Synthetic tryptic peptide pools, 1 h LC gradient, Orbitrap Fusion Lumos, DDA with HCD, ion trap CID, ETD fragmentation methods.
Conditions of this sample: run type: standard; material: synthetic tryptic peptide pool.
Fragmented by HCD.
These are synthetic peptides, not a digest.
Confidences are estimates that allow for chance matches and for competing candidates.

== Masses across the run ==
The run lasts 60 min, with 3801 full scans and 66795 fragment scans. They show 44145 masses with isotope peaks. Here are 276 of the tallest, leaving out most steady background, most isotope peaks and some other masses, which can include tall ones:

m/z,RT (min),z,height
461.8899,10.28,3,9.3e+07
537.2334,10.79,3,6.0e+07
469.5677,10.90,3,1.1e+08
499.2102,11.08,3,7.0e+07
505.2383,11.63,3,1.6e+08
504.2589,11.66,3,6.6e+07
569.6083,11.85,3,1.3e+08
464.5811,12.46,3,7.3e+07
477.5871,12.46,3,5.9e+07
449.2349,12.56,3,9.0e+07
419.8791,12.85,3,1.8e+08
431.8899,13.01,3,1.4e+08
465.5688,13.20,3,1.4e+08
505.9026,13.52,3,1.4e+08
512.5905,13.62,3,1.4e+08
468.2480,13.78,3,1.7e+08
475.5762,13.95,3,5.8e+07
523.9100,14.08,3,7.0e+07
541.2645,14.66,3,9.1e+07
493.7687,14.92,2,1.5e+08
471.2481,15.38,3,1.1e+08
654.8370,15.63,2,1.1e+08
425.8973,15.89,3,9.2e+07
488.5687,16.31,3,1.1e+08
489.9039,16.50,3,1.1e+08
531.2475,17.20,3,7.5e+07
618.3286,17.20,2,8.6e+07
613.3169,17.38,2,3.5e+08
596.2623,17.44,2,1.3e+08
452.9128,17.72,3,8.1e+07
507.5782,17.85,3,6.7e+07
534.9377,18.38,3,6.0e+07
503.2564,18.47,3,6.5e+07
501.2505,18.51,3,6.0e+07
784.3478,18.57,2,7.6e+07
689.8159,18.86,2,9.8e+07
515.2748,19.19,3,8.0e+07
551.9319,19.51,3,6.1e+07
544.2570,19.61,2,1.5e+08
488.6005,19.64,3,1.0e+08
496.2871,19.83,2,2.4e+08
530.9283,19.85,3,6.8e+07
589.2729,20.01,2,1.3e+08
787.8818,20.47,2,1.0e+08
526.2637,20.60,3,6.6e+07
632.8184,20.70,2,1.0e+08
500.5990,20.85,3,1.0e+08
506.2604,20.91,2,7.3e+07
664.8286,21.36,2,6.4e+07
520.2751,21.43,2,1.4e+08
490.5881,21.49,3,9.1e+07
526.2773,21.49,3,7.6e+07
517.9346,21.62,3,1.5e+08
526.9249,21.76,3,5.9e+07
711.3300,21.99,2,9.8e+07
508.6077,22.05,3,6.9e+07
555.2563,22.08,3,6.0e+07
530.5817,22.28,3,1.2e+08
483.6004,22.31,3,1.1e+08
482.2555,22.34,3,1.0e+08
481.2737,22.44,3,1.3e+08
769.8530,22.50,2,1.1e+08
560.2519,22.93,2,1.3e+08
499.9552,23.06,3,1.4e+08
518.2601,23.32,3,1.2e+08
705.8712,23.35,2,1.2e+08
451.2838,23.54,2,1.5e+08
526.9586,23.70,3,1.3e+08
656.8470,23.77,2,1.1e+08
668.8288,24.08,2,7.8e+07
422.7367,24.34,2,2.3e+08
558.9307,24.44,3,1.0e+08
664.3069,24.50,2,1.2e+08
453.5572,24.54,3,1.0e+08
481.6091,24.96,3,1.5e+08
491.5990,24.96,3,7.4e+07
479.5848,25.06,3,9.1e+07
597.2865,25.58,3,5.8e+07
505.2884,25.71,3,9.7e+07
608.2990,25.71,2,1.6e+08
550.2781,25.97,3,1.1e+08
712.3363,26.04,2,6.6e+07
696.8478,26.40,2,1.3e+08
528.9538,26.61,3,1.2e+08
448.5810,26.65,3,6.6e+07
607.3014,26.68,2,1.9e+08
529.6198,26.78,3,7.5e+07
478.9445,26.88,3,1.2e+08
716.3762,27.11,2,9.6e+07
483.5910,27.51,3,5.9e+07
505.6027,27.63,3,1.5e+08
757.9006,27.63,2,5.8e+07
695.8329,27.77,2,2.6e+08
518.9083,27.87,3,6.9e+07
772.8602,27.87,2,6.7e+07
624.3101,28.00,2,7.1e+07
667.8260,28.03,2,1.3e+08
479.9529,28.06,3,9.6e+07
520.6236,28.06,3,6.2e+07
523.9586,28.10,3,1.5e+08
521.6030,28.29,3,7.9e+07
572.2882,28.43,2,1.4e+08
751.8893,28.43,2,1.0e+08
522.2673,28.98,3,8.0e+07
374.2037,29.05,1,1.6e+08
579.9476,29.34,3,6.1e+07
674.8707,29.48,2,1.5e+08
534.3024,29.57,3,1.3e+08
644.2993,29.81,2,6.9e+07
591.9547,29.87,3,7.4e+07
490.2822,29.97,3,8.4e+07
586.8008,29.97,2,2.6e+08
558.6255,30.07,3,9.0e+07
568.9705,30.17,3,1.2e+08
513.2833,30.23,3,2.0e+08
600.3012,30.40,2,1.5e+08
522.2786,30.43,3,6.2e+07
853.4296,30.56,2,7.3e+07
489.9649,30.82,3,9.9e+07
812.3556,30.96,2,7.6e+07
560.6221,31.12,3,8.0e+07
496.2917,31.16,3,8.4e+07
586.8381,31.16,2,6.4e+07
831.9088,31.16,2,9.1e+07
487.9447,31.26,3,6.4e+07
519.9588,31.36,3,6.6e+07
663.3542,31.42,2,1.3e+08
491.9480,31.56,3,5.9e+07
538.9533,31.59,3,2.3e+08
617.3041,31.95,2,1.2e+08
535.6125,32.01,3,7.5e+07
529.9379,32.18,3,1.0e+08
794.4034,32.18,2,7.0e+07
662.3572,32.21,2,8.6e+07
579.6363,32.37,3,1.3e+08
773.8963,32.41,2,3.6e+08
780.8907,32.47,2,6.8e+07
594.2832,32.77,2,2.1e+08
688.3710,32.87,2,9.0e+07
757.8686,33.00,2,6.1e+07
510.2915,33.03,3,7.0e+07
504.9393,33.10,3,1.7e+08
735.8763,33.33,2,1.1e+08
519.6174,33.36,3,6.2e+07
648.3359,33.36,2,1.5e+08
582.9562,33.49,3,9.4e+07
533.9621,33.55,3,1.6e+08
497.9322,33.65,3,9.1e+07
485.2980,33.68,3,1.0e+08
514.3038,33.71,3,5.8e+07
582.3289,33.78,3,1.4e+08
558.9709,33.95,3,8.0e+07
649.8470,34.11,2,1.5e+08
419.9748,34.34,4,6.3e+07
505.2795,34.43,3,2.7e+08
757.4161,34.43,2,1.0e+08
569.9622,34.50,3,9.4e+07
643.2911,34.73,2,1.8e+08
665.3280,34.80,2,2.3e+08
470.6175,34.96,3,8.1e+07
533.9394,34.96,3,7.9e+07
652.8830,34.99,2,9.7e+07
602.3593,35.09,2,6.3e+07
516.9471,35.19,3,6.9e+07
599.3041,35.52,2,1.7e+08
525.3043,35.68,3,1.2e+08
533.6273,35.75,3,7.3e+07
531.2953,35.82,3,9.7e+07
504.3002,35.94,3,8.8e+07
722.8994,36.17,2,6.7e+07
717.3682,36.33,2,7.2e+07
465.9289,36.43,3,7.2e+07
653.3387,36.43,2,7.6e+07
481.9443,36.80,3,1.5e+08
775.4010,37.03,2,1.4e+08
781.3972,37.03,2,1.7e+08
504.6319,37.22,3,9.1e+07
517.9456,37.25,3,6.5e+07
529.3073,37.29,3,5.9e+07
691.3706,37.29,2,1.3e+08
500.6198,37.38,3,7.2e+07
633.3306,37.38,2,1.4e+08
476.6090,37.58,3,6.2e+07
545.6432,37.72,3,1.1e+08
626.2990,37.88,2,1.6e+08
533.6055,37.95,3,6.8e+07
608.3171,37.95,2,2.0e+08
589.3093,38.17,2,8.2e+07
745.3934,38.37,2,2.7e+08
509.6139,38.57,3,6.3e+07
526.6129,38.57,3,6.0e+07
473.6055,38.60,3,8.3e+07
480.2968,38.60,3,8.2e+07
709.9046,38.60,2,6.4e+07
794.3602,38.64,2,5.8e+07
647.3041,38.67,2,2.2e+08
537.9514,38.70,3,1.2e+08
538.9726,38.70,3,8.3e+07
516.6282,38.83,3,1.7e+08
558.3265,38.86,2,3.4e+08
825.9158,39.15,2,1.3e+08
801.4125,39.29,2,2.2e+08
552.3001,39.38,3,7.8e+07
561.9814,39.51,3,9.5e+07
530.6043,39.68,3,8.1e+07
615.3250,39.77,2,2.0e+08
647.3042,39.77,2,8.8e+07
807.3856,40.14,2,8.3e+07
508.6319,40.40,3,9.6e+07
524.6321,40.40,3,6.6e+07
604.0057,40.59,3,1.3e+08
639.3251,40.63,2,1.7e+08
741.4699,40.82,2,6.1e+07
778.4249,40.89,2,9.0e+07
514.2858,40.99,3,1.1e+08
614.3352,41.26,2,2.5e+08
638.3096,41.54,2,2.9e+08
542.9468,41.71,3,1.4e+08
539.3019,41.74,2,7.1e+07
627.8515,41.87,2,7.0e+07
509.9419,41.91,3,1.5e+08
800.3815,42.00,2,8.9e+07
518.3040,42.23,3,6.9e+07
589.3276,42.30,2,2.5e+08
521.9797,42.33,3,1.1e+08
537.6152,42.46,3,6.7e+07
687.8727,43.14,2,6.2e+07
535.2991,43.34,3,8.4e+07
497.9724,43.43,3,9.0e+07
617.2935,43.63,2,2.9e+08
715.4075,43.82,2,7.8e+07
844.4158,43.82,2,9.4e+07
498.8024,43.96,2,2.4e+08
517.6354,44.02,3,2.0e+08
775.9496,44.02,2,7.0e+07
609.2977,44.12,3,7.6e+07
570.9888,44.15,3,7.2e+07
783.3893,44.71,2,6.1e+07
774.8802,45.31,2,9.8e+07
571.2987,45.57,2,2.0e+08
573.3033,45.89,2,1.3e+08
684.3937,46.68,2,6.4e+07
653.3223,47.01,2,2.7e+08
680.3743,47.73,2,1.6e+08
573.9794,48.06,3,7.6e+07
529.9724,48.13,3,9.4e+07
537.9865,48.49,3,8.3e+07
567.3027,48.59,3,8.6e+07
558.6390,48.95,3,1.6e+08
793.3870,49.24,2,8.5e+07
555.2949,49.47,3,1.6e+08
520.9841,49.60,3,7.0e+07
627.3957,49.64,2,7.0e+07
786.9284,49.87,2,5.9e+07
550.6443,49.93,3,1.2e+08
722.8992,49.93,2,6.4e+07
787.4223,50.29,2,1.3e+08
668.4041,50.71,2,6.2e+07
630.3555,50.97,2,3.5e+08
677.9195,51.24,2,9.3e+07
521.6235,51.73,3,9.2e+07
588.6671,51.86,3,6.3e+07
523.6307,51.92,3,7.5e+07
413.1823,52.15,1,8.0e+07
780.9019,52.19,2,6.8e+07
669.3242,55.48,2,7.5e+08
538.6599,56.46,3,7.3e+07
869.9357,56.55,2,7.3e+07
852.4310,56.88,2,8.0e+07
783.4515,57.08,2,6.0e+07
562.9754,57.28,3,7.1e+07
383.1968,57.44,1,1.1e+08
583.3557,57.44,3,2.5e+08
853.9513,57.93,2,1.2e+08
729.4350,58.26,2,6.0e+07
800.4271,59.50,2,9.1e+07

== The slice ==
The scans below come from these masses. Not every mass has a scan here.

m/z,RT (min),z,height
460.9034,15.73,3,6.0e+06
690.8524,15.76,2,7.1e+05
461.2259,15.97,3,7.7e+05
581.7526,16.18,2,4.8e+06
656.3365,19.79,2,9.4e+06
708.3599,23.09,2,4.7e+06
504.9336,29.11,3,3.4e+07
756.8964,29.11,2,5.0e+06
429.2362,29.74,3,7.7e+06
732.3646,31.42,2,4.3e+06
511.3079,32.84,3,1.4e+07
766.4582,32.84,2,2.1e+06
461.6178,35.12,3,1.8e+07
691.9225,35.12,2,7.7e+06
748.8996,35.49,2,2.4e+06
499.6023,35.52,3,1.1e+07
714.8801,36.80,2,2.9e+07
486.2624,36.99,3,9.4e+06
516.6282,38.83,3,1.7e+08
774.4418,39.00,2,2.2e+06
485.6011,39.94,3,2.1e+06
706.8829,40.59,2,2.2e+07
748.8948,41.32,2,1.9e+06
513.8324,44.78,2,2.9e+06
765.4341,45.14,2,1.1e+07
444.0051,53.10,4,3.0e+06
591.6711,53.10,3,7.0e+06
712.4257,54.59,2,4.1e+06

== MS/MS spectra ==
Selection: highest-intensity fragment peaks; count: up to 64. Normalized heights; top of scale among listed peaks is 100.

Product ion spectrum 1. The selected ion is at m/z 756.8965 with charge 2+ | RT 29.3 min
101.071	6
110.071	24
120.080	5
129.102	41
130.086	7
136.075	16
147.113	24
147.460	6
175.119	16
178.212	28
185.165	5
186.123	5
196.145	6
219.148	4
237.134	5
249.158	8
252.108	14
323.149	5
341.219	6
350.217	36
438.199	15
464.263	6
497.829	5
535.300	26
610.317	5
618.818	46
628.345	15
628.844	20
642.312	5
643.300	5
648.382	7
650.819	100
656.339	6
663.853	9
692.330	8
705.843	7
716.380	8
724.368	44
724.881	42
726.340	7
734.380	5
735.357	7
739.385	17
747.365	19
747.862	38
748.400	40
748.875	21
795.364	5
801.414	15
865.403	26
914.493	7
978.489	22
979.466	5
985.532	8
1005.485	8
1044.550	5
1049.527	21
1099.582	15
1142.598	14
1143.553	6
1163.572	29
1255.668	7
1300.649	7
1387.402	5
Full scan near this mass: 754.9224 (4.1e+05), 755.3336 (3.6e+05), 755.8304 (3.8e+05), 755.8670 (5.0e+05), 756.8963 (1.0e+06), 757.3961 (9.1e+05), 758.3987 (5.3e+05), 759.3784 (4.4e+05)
Candidate: LVHNALANLESM[Oxidation]GK
Certainty: 99%
Fragment assignments: 110.07: imm H | 129.10: y1-18 | 130.09: y1-17 | 147.11: y1 | 185.17: a2 | 186.12: y2-18 | 237.13: int. VH | 252.11: int. HN | 323.15: int. HNA | 350.22: b3 | 438.20: y4 | 464.26: b4 | 535.30: b5 | 618.82: y12-64^2 | 642.31: y12-17^2 | 648.38: b6 | 650.82: y12^2 | 801.41: y8-64 | 865.40: y8 | 914.49: y9-64 | 978.49: y9 | 985.53: y10-64 | 1049.53: y10 | 1099.58: y11-64 | 1163.57: y11 | 1300.65: y12

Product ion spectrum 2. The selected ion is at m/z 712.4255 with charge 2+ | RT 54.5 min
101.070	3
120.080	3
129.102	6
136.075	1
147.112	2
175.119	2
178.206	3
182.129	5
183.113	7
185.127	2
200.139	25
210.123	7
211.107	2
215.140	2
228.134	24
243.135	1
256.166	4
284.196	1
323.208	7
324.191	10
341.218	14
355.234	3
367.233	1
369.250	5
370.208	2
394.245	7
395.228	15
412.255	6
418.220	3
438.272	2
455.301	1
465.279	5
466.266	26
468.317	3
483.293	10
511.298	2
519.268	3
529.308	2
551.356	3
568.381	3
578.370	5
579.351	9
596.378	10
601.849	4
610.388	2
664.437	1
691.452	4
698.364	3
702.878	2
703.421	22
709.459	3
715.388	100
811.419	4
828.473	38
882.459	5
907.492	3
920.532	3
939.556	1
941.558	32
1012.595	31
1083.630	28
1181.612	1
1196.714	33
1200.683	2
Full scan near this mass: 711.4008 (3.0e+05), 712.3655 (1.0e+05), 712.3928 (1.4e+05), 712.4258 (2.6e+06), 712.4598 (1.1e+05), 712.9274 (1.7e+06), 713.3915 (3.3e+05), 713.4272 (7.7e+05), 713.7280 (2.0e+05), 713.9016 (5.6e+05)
Candidate: QVLAALLPVTGRW
Certainty: 99%
Fragment assignments: 101.07: a1 | 185.13: int. LA | 200.14: a2 | 210.12: b2-18 | 211.11: b2-17 | 228.13: b2 | 256.17: int. LAA | 284.20: int. VLA | 323.21: b3-18 | 324.19: b3-17 | 341.22: b3 | 355.23: int. VLAA | 369.25: int. LAAL | 394.25: b4-18 | 395.23: b4-17 | 412.26: b4 | 418.22: y3 | 455.30: a5 | 465.28: b5-18 | 466.27: b5-17 | 483.29: b5 | 511.30: int. PVTGR | 519.27: y4 | 568.38: a6 | 578.37: b6-18 | 579.35: b6-17 | 596.38: b6 | 691.45: b7-18 | 698.36: y6-17 | 703.42: parent-18^2 | 709.46: b7 | 715.39: y6 | 828.47: y7 | 941.56: y8 | 1012.60: y9 | 1083.63: y10 | 1196.71: y11

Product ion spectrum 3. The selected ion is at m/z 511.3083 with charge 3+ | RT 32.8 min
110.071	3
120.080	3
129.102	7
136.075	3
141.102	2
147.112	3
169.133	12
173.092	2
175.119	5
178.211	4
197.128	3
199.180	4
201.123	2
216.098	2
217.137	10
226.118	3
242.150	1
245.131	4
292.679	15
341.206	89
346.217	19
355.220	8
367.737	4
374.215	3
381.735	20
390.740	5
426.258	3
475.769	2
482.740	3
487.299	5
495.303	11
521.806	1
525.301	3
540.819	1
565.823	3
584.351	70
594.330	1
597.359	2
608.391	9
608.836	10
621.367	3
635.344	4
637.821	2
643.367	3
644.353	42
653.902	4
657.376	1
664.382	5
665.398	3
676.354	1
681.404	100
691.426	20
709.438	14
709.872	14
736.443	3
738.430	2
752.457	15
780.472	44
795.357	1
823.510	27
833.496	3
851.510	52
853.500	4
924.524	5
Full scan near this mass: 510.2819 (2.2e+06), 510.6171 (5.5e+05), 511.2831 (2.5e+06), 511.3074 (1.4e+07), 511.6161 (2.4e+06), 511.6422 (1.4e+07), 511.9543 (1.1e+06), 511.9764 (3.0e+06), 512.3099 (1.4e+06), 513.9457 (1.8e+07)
Candidate: RPQLLTAAPPLQAR
Certainty: 99%
Fragment assignments: 173.09: int. TA | 175.12: y1 | 226.12: int. PQ | 242.15: int. QL | 292.68: y5^2 | 341.21: y6^2 | 346.22: b6-18^2 | 355.22: b6^2 | 374.22: y3 | 381.74: b7-18^2 | 390.74: b7^2 | 426.26: b8^2 | 487.30: y4 | 495.30: b4 | 584.35: y5 | 608.39: b5 | 664.38: y6-17 | 681.40: y6 | 691.43: b6-18 | 709.44: b6 | 780.47: b7 | 823.51: a8 | 833.50: b8-18 | 851.51: b8 | 924.52: y9

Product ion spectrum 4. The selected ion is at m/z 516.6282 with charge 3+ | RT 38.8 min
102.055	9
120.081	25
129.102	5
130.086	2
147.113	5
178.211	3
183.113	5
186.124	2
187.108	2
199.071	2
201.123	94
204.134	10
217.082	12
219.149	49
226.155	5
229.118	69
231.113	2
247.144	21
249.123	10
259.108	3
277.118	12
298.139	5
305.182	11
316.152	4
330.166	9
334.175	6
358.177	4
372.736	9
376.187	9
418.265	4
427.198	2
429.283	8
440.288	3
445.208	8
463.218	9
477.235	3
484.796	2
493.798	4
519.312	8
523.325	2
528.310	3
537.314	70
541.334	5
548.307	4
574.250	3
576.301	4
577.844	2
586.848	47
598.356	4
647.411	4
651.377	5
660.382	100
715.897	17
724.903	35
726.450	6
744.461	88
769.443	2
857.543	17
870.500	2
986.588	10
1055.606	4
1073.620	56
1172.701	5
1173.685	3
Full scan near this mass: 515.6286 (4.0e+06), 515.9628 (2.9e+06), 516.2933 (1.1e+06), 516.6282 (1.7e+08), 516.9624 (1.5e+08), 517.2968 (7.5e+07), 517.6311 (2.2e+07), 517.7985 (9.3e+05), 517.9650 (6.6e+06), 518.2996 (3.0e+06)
Candidate: VEFVSELPKTITGK
Certainty: 99%
Fragment assignments: 102.06: imm E | 120.08: imm F | 129.10: y1-18 | 130.09: y1-17 | 147.11: y1 | 186.12: y2-18 | 187.11: y2-17 | 199.07: int. SE-18 | 201.12: a2 | 204.13: y2 | 217.08: int. SE | 219.15: int. FV-28 | 226.16: int. PK | 229.12: b2 | 247.14: int. FV | 249.12: int. EF-28 | 259.11: int. EF-18 | 277.12: int. EF | 298.14: int. VSE-18 | 305.18: y3 | 316.15: int. VSE | 330.17: int. SEL | 334.18: int. FVS | 358.18: b3-18 | 372.74: y7^2 | 376.19: b3 | 418.27: y4 | 440.29: int. LPKT | 463.22: int. EFVS | 484.80: y9-18^2 | 493.80: y9^2 | 519.31: y5 | 528.31: y10-18^2 | 537.31: y10^2 | 541.33: int. PKTIT | 577.84: y11-18^2 | 586.85: y11^2 | 598.36: int. PKTITG | 647.41: y6 | 651.38: y12-18^2 | 660.38: y12^2 | 715.90: y13-18^2 | 724.90: y13^2 | 726.45: y7-18 | 744.46: y7 | 857.54: y8 | 986.59: y9 | 1055.61: y10-18 | 1073.62: y10

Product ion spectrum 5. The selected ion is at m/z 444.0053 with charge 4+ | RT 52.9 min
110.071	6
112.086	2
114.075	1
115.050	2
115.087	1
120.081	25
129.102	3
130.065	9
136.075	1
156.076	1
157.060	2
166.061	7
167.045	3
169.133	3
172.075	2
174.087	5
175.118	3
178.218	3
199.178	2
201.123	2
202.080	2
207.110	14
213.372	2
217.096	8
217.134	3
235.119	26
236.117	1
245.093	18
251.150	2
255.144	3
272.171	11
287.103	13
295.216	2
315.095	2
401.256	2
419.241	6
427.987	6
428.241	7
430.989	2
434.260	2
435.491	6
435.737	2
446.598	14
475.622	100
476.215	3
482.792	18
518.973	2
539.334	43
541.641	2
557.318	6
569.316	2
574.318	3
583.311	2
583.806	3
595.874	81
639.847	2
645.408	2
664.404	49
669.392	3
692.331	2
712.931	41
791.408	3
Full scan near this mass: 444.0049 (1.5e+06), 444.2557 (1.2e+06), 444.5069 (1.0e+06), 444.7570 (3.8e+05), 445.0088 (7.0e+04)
Candidate: NSFPHLLYRLLFPR
Certainty: 99%
Fragment assignments: 110.07: imm H | 112.09: imm R-17 | 120.08: imm F | 136.08: imm Y | 174.09: a2 | 175.12: y1 | 202.08: b2 | 235.12: int. PH | 251.15: int. HL | 255.14: y2-17 | 272.17: y2 | 401.26: y6^2 | 419.24: y3 | 475.62: y11^3 | 482.79: y7^2 | 539.33: y8^2 | 595.87: y9^2 | 645.41: y5 | 664.40: y10^2 | 712.93: y11^2 | 791.41: b7-18

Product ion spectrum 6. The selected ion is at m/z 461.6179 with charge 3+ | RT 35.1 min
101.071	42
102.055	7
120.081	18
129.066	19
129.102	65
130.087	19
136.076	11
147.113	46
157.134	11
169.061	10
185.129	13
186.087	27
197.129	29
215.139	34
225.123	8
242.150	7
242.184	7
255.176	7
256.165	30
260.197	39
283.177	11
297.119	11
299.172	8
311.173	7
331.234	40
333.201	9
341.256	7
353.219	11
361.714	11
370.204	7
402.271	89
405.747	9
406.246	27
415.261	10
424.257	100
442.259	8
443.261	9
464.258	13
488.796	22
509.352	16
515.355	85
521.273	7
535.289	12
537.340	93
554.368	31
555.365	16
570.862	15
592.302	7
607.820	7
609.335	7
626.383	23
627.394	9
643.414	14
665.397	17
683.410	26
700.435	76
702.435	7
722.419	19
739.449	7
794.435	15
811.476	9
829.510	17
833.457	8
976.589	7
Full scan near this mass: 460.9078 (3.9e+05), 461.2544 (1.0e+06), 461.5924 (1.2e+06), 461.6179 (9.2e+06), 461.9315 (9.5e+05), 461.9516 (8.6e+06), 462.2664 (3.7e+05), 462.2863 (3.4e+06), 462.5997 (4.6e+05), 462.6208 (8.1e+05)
Candidate: EIKALQGQLAALK
Certainty: 99%
Fragment assignments: 101.07: imm Q | 102.06: a1 | 129.10: y1-18 | 130.09: y1-17 | 147.11: y1 | 157.13: int. AL-28 | 185.13: int. AL | 186.09: int. QG | 215.14: a2 | 225.12: b2-18 | 242.15: int. LQ | 242.18: y2-18 | 256.17: int. LAA | 260.20: y2 | 299.17: int. LQG | 331.23: y3 | 333.20: b6-18^2 | 353.22: b3-18 | 361.71: b7-18^2 | 370.20: int. ALQG | 402.27: y4 | 424.26: b4-18 | 515.36: y5 | 537.34: b5-18 | 570.86: y11^2 | 626.38: y6-17 | 627.39: y6-17 iso1 | 643.41: y6 | 665.40: b6-18 | 683.41: b6 | 700.44: y7 | 722.42: b7-18

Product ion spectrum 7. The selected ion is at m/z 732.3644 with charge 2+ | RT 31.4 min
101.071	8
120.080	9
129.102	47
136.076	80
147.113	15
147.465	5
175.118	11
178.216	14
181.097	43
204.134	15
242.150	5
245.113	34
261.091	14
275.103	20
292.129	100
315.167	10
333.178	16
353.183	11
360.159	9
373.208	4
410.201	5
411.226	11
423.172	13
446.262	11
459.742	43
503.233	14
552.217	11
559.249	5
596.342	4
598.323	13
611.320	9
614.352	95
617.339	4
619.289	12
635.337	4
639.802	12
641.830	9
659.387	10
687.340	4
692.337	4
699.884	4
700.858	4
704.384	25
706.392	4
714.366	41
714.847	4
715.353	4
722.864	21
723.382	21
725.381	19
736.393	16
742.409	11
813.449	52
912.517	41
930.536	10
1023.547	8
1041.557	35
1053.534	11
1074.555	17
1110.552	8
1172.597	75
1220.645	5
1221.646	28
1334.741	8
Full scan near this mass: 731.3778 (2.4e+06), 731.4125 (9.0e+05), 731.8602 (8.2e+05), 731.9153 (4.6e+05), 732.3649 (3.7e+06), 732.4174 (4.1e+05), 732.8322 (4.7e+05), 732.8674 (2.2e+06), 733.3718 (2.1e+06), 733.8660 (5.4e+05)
Candidate: YQMEVAQPALEGK
Certainty: 99%
Fragment assignments: 101.07: imm Q | 129.10: y1-18 | 136.08: imm Y | 147.11: y1 | 204.13: y2 | 261.09: int. ME | 275.10: b2-17 | 292.13: b2 | 315.17: y3-18 | 333.18: y3 | 360.16: int. MEV | 411.23: int. PALE | 423.17: b3 | 446.26: y4 | 552.22: b4 | 596.34: y6-18 | 614.35: y6 | 641.83: y12-18^2 | 725.38: y7-17 | 742.41: y7 | 813.45: y8 | 912.52: y9 | 1023.55: y10-18 | 1041.56: y10 | 1172.60: y11

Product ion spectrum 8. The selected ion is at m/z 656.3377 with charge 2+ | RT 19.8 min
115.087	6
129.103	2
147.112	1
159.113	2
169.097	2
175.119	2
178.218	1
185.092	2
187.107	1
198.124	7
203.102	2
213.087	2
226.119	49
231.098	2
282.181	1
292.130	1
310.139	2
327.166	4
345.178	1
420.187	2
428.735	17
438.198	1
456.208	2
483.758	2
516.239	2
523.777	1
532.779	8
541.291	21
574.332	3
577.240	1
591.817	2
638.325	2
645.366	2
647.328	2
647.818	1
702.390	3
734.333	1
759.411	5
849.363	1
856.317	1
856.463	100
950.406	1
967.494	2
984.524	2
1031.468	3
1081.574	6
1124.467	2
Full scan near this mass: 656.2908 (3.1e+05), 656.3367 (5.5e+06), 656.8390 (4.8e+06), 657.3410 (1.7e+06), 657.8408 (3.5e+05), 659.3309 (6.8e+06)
Candidate: ETPQPGGASALQR
Certainty: 99%
Fragment assignments: 175.12: y1 | 198.12: int. PQ-28 | 203.10: a2 | 213.09: b2-18 | 226.12: int. PQ | 231.10: b2 | 310.14: b3-18 | 327.17: int. TPQ | 428.74: y9^2 | 438.20: b4-18 | 456.21: b4 | 483.76: y10-18^2 | 532.78: y11-17^2 | 541.29: y11^2 | 574.33: y5 | 591.82: y12^2 | 645.37: y6 | 647.33: parent-18^2 | 647.82: parent-17^2 | 702.39: y7 | 759.41: y8 | 856.46: y9 | 967.49: y10-17 | 984.52: y10 | 1081.57: y11

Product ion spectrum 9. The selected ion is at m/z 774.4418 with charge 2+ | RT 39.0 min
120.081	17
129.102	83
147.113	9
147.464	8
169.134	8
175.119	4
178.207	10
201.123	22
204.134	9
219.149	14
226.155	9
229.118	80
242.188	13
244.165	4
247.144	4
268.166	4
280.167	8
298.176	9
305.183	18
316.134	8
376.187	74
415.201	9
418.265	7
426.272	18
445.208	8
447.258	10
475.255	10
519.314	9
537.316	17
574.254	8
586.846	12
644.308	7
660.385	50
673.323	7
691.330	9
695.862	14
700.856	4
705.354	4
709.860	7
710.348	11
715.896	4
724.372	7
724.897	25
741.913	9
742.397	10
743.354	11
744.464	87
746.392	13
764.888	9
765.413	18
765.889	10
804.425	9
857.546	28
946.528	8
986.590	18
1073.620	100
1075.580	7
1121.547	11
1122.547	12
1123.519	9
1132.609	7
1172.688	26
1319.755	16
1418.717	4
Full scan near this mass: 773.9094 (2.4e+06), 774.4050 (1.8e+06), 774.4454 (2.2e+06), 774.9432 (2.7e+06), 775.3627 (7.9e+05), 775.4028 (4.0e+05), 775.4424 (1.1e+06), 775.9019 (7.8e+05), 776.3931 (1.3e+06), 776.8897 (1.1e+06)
The same neutral mass as scan 4, in a different charge state and at about the same time. The peaks in common include that scan's y7, y8, y9, y10, y10^2, y11^2, y12^2 and y13^2.
Candidate: VEFVSELPKTITGK
Certainty: 99%
Fragment assignments: 120.08: imm F | 129.10: y1-18 | 147.11: y1 | 201.12: a2 | 204.13: y2 | 219.15: int. FV-28 | 226.16: int. PK | 229.12: b2 | 247.14: int. FV | 305.18: y3 | 376.19: b3 | 418.27: y4 | 447.26: a4 | 475.26: b4 | 519.31: y5 | 537.32: y10^2 | 586.85: y11^2 | 660.39: y12^2 | 673.32: b6-18 | 691.33: b6 | 715.90: y13-18^2 | 724.90: y13^2 | 744.46: y7 | 857.55: y8 | 986.59: y9 | 1073.62: y10 | 1172.69: y11 | 1319.76: y12

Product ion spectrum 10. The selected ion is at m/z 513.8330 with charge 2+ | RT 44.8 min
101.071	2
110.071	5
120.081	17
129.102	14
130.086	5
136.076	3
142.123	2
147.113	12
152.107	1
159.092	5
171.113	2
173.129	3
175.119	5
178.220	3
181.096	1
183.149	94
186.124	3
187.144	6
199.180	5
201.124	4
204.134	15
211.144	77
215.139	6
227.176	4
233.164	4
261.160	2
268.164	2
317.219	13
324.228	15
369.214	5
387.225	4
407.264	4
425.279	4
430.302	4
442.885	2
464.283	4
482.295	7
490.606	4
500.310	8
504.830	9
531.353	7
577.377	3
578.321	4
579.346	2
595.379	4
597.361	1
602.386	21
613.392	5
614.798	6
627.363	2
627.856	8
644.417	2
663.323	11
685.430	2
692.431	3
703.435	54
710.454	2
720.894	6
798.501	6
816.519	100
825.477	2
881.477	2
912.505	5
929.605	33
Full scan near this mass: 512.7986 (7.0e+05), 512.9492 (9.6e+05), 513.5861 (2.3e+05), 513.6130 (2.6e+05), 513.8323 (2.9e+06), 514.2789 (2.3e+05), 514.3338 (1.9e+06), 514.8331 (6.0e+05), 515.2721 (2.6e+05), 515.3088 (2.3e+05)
Candidate: PLLTATLLGK
Certainty: 99%
Fragment assignments: 129.10: y1-18 | 130.09: y1-17 | 147.11: y1 | 171.11: int. LG | 183.15: a2 | 186.12: y2-18 | 187.14: int. LT-28 | 199.18: int. LL-28 | 204.13: y2 | 211.14: b2 | 215.14: int. LT | 227.18: int. LL | 317.22: y3 | 324.23: b3 | 387.23: int. LTAT | 407.26: b4-18 | 425.28: b4 | 430.30: y4 | 504.83: parent-18^2 | 531.35: y5 | 579.35: b6-18 | 597.36: b6 | 602.39: y6 | 685.43: y7-18 | 692.43: b7-18 | 703.44: y7 | 798.50: y8-18 | 816.52: y8 | 929.61: y9

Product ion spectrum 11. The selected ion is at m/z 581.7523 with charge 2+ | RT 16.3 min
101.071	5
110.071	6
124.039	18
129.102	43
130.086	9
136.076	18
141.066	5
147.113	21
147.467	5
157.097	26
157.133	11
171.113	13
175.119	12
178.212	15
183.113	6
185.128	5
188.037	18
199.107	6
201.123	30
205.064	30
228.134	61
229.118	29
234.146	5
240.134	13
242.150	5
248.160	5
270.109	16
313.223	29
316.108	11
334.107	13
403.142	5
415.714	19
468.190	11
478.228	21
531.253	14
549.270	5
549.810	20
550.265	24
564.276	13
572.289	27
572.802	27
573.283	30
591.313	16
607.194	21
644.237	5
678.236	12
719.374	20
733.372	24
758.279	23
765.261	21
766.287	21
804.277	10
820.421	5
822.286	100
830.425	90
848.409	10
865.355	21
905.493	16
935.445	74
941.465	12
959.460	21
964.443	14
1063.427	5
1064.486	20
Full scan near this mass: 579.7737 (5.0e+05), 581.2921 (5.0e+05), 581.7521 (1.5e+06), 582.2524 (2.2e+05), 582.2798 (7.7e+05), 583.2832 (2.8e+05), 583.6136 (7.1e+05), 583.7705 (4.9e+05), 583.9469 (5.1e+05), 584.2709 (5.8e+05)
Candidate: VGAIGSAGM[Oxidation]SHC[Carbamidomethyl]
Certainty: 99%
Fragment assignments: 110.07: imm H | 129.10: a2 | 157.10: b2 | 228.13: b3 | 242.15: int. GAI | 316.11: y2 | 403.14: y3 | 468.19: y9^2 | 607.19: y5 | 678.24: y6 | 758.28: y8-64 | 765.26: y7 | 804.28: y8-18 | 822.29: y8 | 1063.43: y11

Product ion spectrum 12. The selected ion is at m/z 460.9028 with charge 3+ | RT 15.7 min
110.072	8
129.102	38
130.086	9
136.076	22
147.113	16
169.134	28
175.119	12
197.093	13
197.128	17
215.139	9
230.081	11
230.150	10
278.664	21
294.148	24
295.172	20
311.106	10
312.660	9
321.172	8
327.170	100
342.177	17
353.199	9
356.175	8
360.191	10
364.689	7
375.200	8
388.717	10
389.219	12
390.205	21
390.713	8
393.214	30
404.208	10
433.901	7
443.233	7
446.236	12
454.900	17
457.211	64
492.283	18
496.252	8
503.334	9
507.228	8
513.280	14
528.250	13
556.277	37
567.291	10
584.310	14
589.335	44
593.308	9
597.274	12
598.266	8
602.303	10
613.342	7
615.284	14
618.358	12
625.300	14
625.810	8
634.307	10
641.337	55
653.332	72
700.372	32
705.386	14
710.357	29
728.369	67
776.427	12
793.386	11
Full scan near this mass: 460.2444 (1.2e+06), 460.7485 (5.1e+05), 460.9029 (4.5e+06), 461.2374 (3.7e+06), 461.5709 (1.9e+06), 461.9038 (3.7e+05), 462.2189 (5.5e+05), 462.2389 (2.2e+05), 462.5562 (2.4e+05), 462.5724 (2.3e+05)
Candidate: LERNAGSPVYM[Oxidation]K
Certainty: 99%
Fragment assignments: 129.10: y1-18 | 130.09: y1-17 | 136.08: imm Y | 147.11: y1 | 169.13: int. PV-28 | 197.13: int. PV | 215.14: a2 | 230.15: y2-64 | 294.15: y2 | 295.17: y5-64^2 | 311.11: int. YM[Oxidation] | 312.66: b6-17^2 | 321.17: b6^2 | 327.17: y5^2 | 356.18: b7-17^2 | 360.19: int. PVY | 364.69: b7^2 | 393.21: y3-64 | 404.21: b8-18^2 | 454.90: parent-18^3 | 457.21: y3 | 492.28: y4-64 | 496.25: b4-17 | 507.23: int. PVYM[Oxidation] | 513.28: b4 | 556.28: y4 | 567.29: b5-17 | 584.31: b5 | 589.34: y5-64 | 602.30: y11-64^2 | 613.34: a6 | 625.30: y11-18^2 | 625.81: y11-18^2 iso1 | 634.31: y11^2 | 641.34: b6 | 653.33: y5 | 700.37: a7 | 710.36: b7-18 | 728.37: b7

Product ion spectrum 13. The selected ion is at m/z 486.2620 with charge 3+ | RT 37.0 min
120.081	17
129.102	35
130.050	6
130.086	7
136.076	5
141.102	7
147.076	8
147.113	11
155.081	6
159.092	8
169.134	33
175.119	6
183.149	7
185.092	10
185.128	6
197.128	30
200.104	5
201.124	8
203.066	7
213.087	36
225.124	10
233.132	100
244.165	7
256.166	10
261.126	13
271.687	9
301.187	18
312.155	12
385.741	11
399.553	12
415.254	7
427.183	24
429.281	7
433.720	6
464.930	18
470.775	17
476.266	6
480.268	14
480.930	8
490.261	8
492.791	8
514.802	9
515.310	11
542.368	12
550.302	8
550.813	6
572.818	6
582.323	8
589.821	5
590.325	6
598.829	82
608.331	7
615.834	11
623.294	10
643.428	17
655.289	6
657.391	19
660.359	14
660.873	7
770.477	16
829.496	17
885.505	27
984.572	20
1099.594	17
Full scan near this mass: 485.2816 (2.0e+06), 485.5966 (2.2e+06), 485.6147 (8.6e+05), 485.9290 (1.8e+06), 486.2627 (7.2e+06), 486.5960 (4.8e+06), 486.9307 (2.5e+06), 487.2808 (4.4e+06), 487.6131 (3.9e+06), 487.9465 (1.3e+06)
Candidate: not identified

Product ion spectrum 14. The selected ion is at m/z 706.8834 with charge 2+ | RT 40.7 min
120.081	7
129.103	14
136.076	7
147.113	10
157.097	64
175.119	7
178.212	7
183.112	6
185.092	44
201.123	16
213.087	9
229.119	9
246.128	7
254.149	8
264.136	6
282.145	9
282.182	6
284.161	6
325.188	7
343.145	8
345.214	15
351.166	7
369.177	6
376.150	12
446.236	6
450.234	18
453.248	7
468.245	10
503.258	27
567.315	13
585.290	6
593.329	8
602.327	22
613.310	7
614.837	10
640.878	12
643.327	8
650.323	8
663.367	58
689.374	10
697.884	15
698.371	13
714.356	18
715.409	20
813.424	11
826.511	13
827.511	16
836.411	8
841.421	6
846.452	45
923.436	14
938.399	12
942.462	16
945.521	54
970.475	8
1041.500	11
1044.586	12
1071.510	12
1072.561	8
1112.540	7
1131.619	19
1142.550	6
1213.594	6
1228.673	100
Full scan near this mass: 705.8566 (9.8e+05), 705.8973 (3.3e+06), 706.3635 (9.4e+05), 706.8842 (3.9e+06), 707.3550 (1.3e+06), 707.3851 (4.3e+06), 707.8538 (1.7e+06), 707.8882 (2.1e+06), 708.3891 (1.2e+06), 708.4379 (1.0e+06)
Candidate: SPPSVVMLVGSSPR
Certainty: 99%
Fragment assignments: 157.10: a2 | 175.12: y1 | 185.09: b2 | 254.15: a3 | 264.14: b3-18 | 282.15: b3 | 284.16: int. PSV | 351.17: b4-18 | 369.18: b4 | 446.24: y4 | 450.23: b5-18 | 468.25: b5 | 503.26: y5 | 567.32: b6 | 602.33: y6 | 614.84: y12^2 | 663.37: y13^2 | 697.88: parent-18^2 | 715.41: y7 | 846.45: y8 | 945.52: y9 | 1044.59: y10 | 1131.62: y11 | 1228.67: y12

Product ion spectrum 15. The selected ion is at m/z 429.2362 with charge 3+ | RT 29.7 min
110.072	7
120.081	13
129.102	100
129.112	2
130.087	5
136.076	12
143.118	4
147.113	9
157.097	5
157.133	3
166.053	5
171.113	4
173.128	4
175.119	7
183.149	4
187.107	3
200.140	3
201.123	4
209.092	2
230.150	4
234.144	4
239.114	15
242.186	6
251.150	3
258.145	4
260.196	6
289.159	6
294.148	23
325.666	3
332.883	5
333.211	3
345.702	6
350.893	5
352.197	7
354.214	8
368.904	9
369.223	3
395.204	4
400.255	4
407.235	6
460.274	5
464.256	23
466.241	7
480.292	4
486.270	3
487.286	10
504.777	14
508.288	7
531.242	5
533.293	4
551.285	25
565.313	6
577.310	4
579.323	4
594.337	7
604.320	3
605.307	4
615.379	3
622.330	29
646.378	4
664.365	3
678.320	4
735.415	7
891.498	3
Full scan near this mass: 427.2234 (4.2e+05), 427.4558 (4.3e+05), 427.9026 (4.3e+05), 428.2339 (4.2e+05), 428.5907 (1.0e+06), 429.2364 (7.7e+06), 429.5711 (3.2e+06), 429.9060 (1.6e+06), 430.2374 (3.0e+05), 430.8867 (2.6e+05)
Candidate: GVTHLNISGLKM[Oxidation]
Certainty: 99%
Fragment assignments: 110.07: imm H | 129.10: a2 | 143.12: int. GL-28 | 157.10: b2 | 166.05: y1 | 171.11: int. GL | 173.13: int. VT-28 | 201.12: int. VT | 230.15: a3 | 239.11: int. TH | 242.19: int. LK | 251.15: int. HL | 258.15: b3 | 294.15: y2 | 352.20: int. THL | 395.20: b4 | 400.26: y4-64 | 407.24: y3 | 464.26: y4 | 466.24: int. THLN | 480.29: a5 | 487.29: y5-64 | 508.29: b5 | 551.29: y5 | 565.31: y10^2 | 594.34: a6 | 604.32: b6-18 | 605.31: b6-17 | 622.33: b6 | 664.37: y6 | 735.42: b7 | 891.50: y8

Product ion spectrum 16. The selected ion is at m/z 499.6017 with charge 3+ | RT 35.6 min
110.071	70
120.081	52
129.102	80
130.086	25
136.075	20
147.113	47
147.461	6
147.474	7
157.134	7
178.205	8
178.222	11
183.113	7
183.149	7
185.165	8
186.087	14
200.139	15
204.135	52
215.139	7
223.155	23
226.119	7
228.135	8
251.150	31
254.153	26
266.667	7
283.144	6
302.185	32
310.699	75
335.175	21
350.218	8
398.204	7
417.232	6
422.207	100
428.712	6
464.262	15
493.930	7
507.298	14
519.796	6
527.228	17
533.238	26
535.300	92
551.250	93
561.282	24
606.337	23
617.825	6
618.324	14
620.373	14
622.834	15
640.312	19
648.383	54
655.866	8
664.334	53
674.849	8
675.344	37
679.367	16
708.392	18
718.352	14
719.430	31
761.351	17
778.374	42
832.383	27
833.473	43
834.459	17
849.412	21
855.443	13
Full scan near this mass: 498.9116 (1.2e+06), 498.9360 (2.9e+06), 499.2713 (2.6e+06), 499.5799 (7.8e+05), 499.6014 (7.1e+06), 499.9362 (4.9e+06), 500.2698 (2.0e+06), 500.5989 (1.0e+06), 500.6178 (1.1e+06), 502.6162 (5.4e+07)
Against scan 1, this peptide measures about 16.00 Da lighter. Recurring here: that scan's b3, b4, b5, b6 and y1. Moved by the same mass: that scan's y4 to 422.21, y8 to 849.41.
Candidate: LVHNALANLESMGK
Certainty: 99%
Fragment assignments: 110.07: imm H | 129.10: y1-18 | 130.09: y1-17 | 147.11: y1 | 185.17: a2 | 186.09: int. NA | 200.14: int. NL-28 | 204.14: y2 | 228.14: int. NL | 335.18: y3 | 350.22: b3 | 417.23: b8^2 | 422.21: y4 | 464.26: b4 | 493.93: parent-17^3 | 507.30: a5 | 533.24: y5-18 | 535.30: b5 | 551.25: y5 | 648.38: b6 | 664.33: y6 | 761.35: y7-17 | 778.37: y7 | 832.38: y8-17 | 849.41: y8

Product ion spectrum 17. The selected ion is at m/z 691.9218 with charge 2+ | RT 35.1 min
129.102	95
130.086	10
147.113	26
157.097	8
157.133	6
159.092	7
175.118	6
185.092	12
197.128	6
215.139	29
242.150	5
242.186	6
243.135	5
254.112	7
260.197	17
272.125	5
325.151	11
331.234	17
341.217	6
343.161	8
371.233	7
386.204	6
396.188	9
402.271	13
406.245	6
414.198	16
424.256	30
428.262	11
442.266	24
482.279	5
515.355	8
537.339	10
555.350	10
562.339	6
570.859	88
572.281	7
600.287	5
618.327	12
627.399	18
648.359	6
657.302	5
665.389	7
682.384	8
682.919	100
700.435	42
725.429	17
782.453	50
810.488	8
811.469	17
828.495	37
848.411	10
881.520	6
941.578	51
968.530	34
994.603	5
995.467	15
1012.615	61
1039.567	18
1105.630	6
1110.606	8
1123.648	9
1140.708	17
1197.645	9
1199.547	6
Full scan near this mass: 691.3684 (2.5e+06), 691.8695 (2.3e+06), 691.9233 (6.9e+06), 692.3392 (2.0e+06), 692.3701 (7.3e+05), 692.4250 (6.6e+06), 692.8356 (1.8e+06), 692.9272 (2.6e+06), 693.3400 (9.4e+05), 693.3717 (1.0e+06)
Same neutral mass as scan 6, at another charge and at about the same time. The peaks in common include that scan's y1, y2, y3, y4, y5, y7 and y11^2.
Candidate: EIKALQGQLAALK
Certainty: 99%
Fragment assignments: 129.10: y1-18 | 130.09: y1-17 | 147.11: y1 | 215.14: a2 | 242.15: int. LQ | 242.19: y2-18 | 243.14: b2 | 260.20: y2 | 331.23: y3 | 371.23: b3 | 402.27: y4 | 424.26: b4-18 | 442.27: b4 | 515.36: y5 | 537.34: b5-18 | 555.35: b5 | 570.86: y11^2 | 627.40: y12^2 | 682.92: parent-18^2 | 700.44: y7 | 811.47: y8-17 | 828.50: y8 | 941.58: y9 | 1012.62: y10 | 1105.63: b11-18 | 1123.65: b11 | 1140.71: y11

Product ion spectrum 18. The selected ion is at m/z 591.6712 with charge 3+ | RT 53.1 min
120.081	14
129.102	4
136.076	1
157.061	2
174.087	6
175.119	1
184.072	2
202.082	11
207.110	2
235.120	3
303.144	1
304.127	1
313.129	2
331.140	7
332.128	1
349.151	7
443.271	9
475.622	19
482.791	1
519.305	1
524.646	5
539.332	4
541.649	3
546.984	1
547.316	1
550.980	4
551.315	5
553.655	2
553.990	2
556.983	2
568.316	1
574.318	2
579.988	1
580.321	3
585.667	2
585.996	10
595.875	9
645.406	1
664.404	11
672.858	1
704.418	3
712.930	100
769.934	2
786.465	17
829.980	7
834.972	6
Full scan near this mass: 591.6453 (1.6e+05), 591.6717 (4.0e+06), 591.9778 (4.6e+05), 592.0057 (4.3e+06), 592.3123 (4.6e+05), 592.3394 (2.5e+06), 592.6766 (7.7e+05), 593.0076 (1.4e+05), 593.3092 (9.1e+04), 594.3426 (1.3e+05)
Same neutral mass as scan 5, in a different charge state and at about the same time. Recurring here: that scan's y1, y5, y7^2, y8^2, y9^2, y10^2, y11^2 and y11^3.
Candidate: NSFPHLLYRLLFPR
Certainty: 99%
Fragment assignments: 120.08: imm F | 136.08: imm Y | 174.09: a2 | 175.12: y1 | 184.07: b2-18 | 202.08: b2 | 235.12: int. PH | 331.14: b3-18 | 332.13: b3-17 | 349.15: b3 | 475.62: y11^3 | 482.79: y7^2 | 524.65: y12^3 | 539.33: y8^2 | 553.66: y13^3 | 553.99: y13^3 iso1 | 585.67: parent-18^3 | 586.00: parent-17^3 | 595.88: y9^2 | 645.41: y5 | 664.40: y10^2 | 704.42: y11-17^2 | 712.93: y11^2 | 786.47: y12^2 | 829.98: y13^2

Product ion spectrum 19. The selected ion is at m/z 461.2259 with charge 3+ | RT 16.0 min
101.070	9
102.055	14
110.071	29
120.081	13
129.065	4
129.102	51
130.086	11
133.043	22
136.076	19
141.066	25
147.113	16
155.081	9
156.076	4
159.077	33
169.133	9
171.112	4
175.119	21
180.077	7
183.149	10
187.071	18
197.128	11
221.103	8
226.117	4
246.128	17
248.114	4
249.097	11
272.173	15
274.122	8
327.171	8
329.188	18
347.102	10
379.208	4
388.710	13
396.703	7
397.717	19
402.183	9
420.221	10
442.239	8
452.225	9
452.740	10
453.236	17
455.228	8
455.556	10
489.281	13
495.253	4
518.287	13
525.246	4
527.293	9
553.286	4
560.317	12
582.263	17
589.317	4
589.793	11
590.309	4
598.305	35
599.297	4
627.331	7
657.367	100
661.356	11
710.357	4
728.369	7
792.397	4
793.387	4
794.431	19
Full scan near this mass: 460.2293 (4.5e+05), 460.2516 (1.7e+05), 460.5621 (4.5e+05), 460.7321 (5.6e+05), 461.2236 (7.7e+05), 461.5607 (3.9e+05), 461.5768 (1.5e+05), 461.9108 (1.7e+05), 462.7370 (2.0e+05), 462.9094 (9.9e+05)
Candidate: GEC[Carbamidomethyl]LQHPASGAVR
Certainty: 99%
Fragment assignments: 101.07: imm Q | 102.06: imm E | 110.07: imm H | 129.07: int. GA | 133.04: imm C(cam) | 159.08: a2 | 171.11: int. AV | 175.12: y1 | 187.07: b2 | 246.13: int. C[Carbamidomethyl]L-28 | 274.12: int. C[Carbamidomethyl]L | 329.19: y7^2 | 347.10: b3 | 379.21: int. LQH | 388.71: y8-18^2 | 397.72: y8^2 | 402.18: int. C[Carbamidomethyl]LQ | 452.74: y9-18^2 | 453.24: y9-17^2 | 455.23: parent-18^3 | 455.56: parent-17^3 | 489.28: y5 | 518.29: y10^2 | 560.32: y6 | 589.79: y11-17^2 | 598.31: y11^2 | 657.37: y7 | 794.43: y8

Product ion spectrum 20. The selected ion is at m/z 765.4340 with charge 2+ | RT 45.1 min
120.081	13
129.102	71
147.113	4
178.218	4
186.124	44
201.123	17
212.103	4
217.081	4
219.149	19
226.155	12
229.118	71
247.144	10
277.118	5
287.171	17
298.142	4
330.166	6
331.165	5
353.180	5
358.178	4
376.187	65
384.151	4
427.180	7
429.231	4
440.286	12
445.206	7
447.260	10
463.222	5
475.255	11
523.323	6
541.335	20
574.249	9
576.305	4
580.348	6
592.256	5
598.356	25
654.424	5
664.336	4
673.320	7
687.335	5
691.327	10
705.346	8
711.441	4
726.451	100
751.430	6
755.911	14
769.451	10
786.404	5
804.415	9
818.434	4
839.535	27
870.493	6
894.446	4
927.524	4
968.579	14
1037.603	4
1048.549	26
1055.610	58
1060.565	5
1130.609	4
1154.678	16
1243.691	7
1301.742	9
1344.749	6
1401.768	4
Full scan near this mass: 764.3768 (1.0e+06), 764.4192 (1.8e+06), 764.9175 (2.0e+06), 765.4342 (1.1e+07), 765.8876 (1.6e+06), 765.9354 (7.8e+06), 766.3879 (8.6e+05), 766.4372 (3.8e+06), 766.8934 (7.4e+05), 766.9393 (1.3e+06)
Candidate: no peptide assigned

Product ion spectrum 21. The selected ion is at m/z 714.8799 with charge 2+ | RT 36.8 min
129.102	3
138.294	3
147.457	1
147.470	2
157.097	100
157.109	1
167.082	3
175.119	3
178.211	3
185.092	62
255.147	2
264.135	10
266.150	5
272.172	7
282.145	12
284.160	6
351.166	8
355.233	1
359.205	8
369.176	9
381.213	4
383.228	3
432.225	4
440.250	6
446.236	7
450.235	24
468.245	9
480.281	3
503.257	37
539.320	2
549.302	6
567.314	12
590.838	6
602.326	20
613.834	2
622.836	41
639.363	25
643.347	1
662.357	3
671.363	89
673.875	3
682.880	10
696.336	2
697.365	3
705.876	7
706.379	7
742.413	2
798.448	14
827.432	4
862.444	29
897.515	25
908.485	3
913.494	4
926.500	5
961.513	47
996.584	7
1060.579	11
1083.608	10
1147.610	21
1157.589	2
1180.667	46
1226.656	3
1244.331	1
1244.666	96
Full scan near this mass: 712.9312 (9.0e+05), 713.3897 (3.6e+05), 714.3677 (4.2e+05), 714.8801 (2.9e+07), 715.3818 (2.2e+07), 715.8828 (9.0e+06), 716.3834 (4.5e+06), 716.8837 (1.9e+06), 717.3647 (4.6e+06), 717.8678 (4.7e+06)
Against scan 14, this peptide measures about 15.99 Da heavier. Recurring here: scan 14's b3, b4, b5, b6, y1, y4, y5 and y6. Moved by the same mass: scan 14's y8 to 862.44, y9 to 961.51, y10 to 1060.58, y11 to 1147.61, y12 to 1244.67.
Candidate: SPPSVVM[Oxidation]LVGSSPR
Certainty: 99%
Fragment assignments: 157.10: a2 | 157.11: y1-18 | 167.08: b2-18 | 175.12: y1 | 185.09: b2 | 255.15: y2-17 | 264.14: b3-18 | 266.15: int. PSV-18 | 272.17: y2 | 282.15: b3 | 284.16: int. PSV | 351.17: b4-18 | 359.21: y3 | 369.18: b4 | 381.21: int. PPSV | 383.23: int. PSVV | 440.25: a5 | 446.24: y4 | 450.24: b5-18 | 468.25: b5 | 480.28: int. PPSVV | 503.26: y5 | 539.32: a6 | 549.30: b6-18 | 567.31: b6 | 590.84: y12-64^2 | 602.33: y6 | 613.83: y12-18^2 | 622.84: y12^2 | 639.36: y13-64^2 | 643.35: int. PSVVM[Oxidation]L | 662.36: y13-18^2 | 671.36: y13^2 | 682.88: parent-64^2 | 696.34: b7-18 | 705.88: parent-18^2 | 706.38: parent-18^2 iso1 | 798.45: y8-64 | 827.43: b8 | 862.44: y8 | 897.52: y9-64 | 908.49: b9-18 | 926.50: b9 | 961.51: y9 | 996.58: y10-64 | 1060.58: y10 | 1083.61: y11-64 | 1147.61: y11 | 1157.59: b12 | 1180.67: y12-64 | 1226.66: y12-18 | 1244.67: y12

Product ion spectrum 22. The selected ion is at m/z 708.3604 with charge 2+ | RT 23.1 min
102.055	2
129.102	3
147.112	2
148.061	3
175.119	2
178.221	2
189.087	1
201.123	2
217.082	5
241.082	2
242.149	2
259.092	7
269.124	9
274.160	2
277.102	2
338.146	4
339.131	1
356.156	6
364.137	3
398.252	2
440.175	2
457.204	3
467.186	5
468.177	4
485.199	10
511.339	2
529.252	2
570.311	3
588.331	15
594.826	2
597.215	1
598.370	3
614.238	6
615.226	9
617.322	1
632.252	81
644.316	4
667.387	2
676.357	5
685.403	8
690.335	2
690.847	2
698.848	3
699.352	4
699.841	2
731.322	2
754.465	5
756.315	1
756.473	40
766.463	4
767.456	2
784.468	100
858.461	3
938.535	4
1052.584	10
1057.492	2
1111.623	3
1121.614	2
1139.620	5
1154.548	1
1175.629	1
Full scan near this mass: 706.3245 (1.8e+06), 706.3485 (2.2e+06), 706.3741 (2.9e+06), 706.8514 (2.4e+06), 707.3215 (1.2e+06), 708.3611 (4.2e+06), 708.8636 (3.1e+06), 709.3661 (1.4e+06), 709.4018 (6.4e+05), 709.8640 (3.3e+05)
Candidate: LQRISSVPGNSEE
Certainty: 99%
Fragment assignments: 102.06: imm E | 148.06: y1 | 189.09: int. SE-28 | 201.12: int. IS | 217.08: int. SE | 242.15: b2 | 259.09: y2-18 | 269.12: int. PGN | 277.10: y2 | 356.16: int. PGNS | 364.14: y3 | 398.25: b3 | 485.20: int. PGNSE | 511.34: b4 | 570.31: b11^2 | 598.37: b5 | 614.24: y6-18 | 615.23: y6-17 | 632.25: y6 | 667.39: b6-18 | 685.40: b6 | 699.35: parent-18^2 | 699.84: parent-17^2 | 731.32: y7 | 756.47: a7 | 766.46: b7-18 | 767.46: b7-17 | 784.47: b7 | 938.54: b9 | 1052.58: b10 | 1111.62: a11 | 1121.61: b11-18 | 1139.62: b11

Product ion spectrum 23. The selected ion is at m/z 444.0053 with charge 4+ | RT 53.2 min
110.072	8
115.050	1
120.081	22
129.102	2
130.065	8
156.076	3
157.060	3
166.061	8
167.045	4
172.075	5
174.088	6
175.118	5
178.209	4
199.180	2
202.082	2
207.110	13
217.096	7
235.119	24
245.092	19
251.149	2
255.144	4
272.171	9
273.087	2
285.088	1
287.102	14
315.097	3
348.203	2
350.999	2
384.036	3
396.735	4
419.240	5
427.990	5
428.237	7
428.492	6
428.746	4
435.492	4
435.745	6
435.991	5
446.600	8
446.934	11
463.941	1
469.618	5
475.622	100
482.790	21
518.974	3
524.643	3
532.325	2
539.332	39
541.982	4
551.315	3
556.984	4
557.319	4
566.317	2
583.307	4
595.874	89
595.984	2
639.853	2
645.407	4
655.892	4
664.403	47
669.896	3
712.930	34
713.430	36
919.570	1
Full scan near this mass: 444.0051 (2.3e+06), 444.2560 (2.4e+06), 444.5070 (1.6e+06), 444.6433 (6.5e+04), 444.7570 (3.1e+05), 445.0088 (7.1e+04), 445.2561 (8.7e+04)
Same precursor as scan 5 and at about the same time. The peaks in common include that scan's y3, y5, y7^2, y8^2, y9^2, y10^2, y11^2 and y11^3.
Candidate: NSFPHLLYRLLFPR
Certainty: 99%
Fragment assignments: 110.07: imm H | 120.08: imm F | 174.09: a2 | 175.12: y1 | 202.08: b2 | 235.12: int. PH | 251.15: int. HL | 255.14: y2-17 | 272.17: y2 | 348.20: int. PHL | 419.24: y3 | 475.62: y11^3 | 482.79: y7^2 | 524.64: y12^3 | 532.33: y4 | 539.33: y8^2 | 595.87: y9^2 | 645.41: y5 | 655.89: y10-17^2 | 664.40: y10^2 | 712.93: y11^2 | 713.43: y11^2 iso1

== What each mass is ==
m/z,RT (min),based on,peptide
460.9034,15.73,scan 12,LERNAGSPVYM[Oxidation]K
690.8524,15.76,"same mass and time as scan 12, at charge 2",LERNAGSPVYM[Oxidation]K
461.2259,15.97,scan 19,GEC[Carbamidomethyl]LQHPASGAVR
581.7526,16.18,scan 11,VGAIGSAGM[Oxidation]SHC[Carbamidomethyl]
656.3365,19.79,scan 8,ETPQPGGASALQR
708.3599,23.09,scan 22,LQRISSVPGNSEE
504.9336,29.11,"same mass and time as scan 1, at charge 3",LVHNALANLESM[Oxidation]GK
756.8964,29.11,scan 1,LVHNALANLESM[Oxidation]GK
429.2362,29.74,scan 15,GVTHLNISGLKM[Oxidation]
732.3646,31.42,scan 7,YQMEVAQPALEGK
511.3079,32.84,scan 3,RPQLLTAAPPLQAR
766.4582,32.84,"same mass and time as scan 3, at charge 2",RPQLLTAAPPLQAR
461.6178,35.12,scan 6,EIKALQGQLAALK
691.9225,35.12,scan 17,EIKALQGQLAALK
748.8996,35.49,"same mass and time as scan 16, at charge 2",LVHNALANLESMGK
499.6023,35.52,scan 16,LVHNALANLESMGK
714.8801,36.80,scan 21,SPPSVVM[Oxidation]LVGSSPR
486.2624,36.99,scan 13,no label
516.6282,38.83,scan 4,VEFVSELPKTITGK
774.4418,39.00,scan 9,VEFVSELPKTITGK
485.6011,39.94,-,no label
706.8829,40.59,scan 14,SPPSVVMLVGSSPR
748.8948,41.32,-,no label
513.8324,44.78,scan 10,PLLTATLLGK
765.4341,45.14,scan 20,no label
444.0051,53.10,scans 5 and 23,NSFPHLLYRLLFPR
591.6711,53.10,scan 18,NSFPHLLYRLLFPR
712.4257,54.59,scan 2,QVLAALLPVTGRW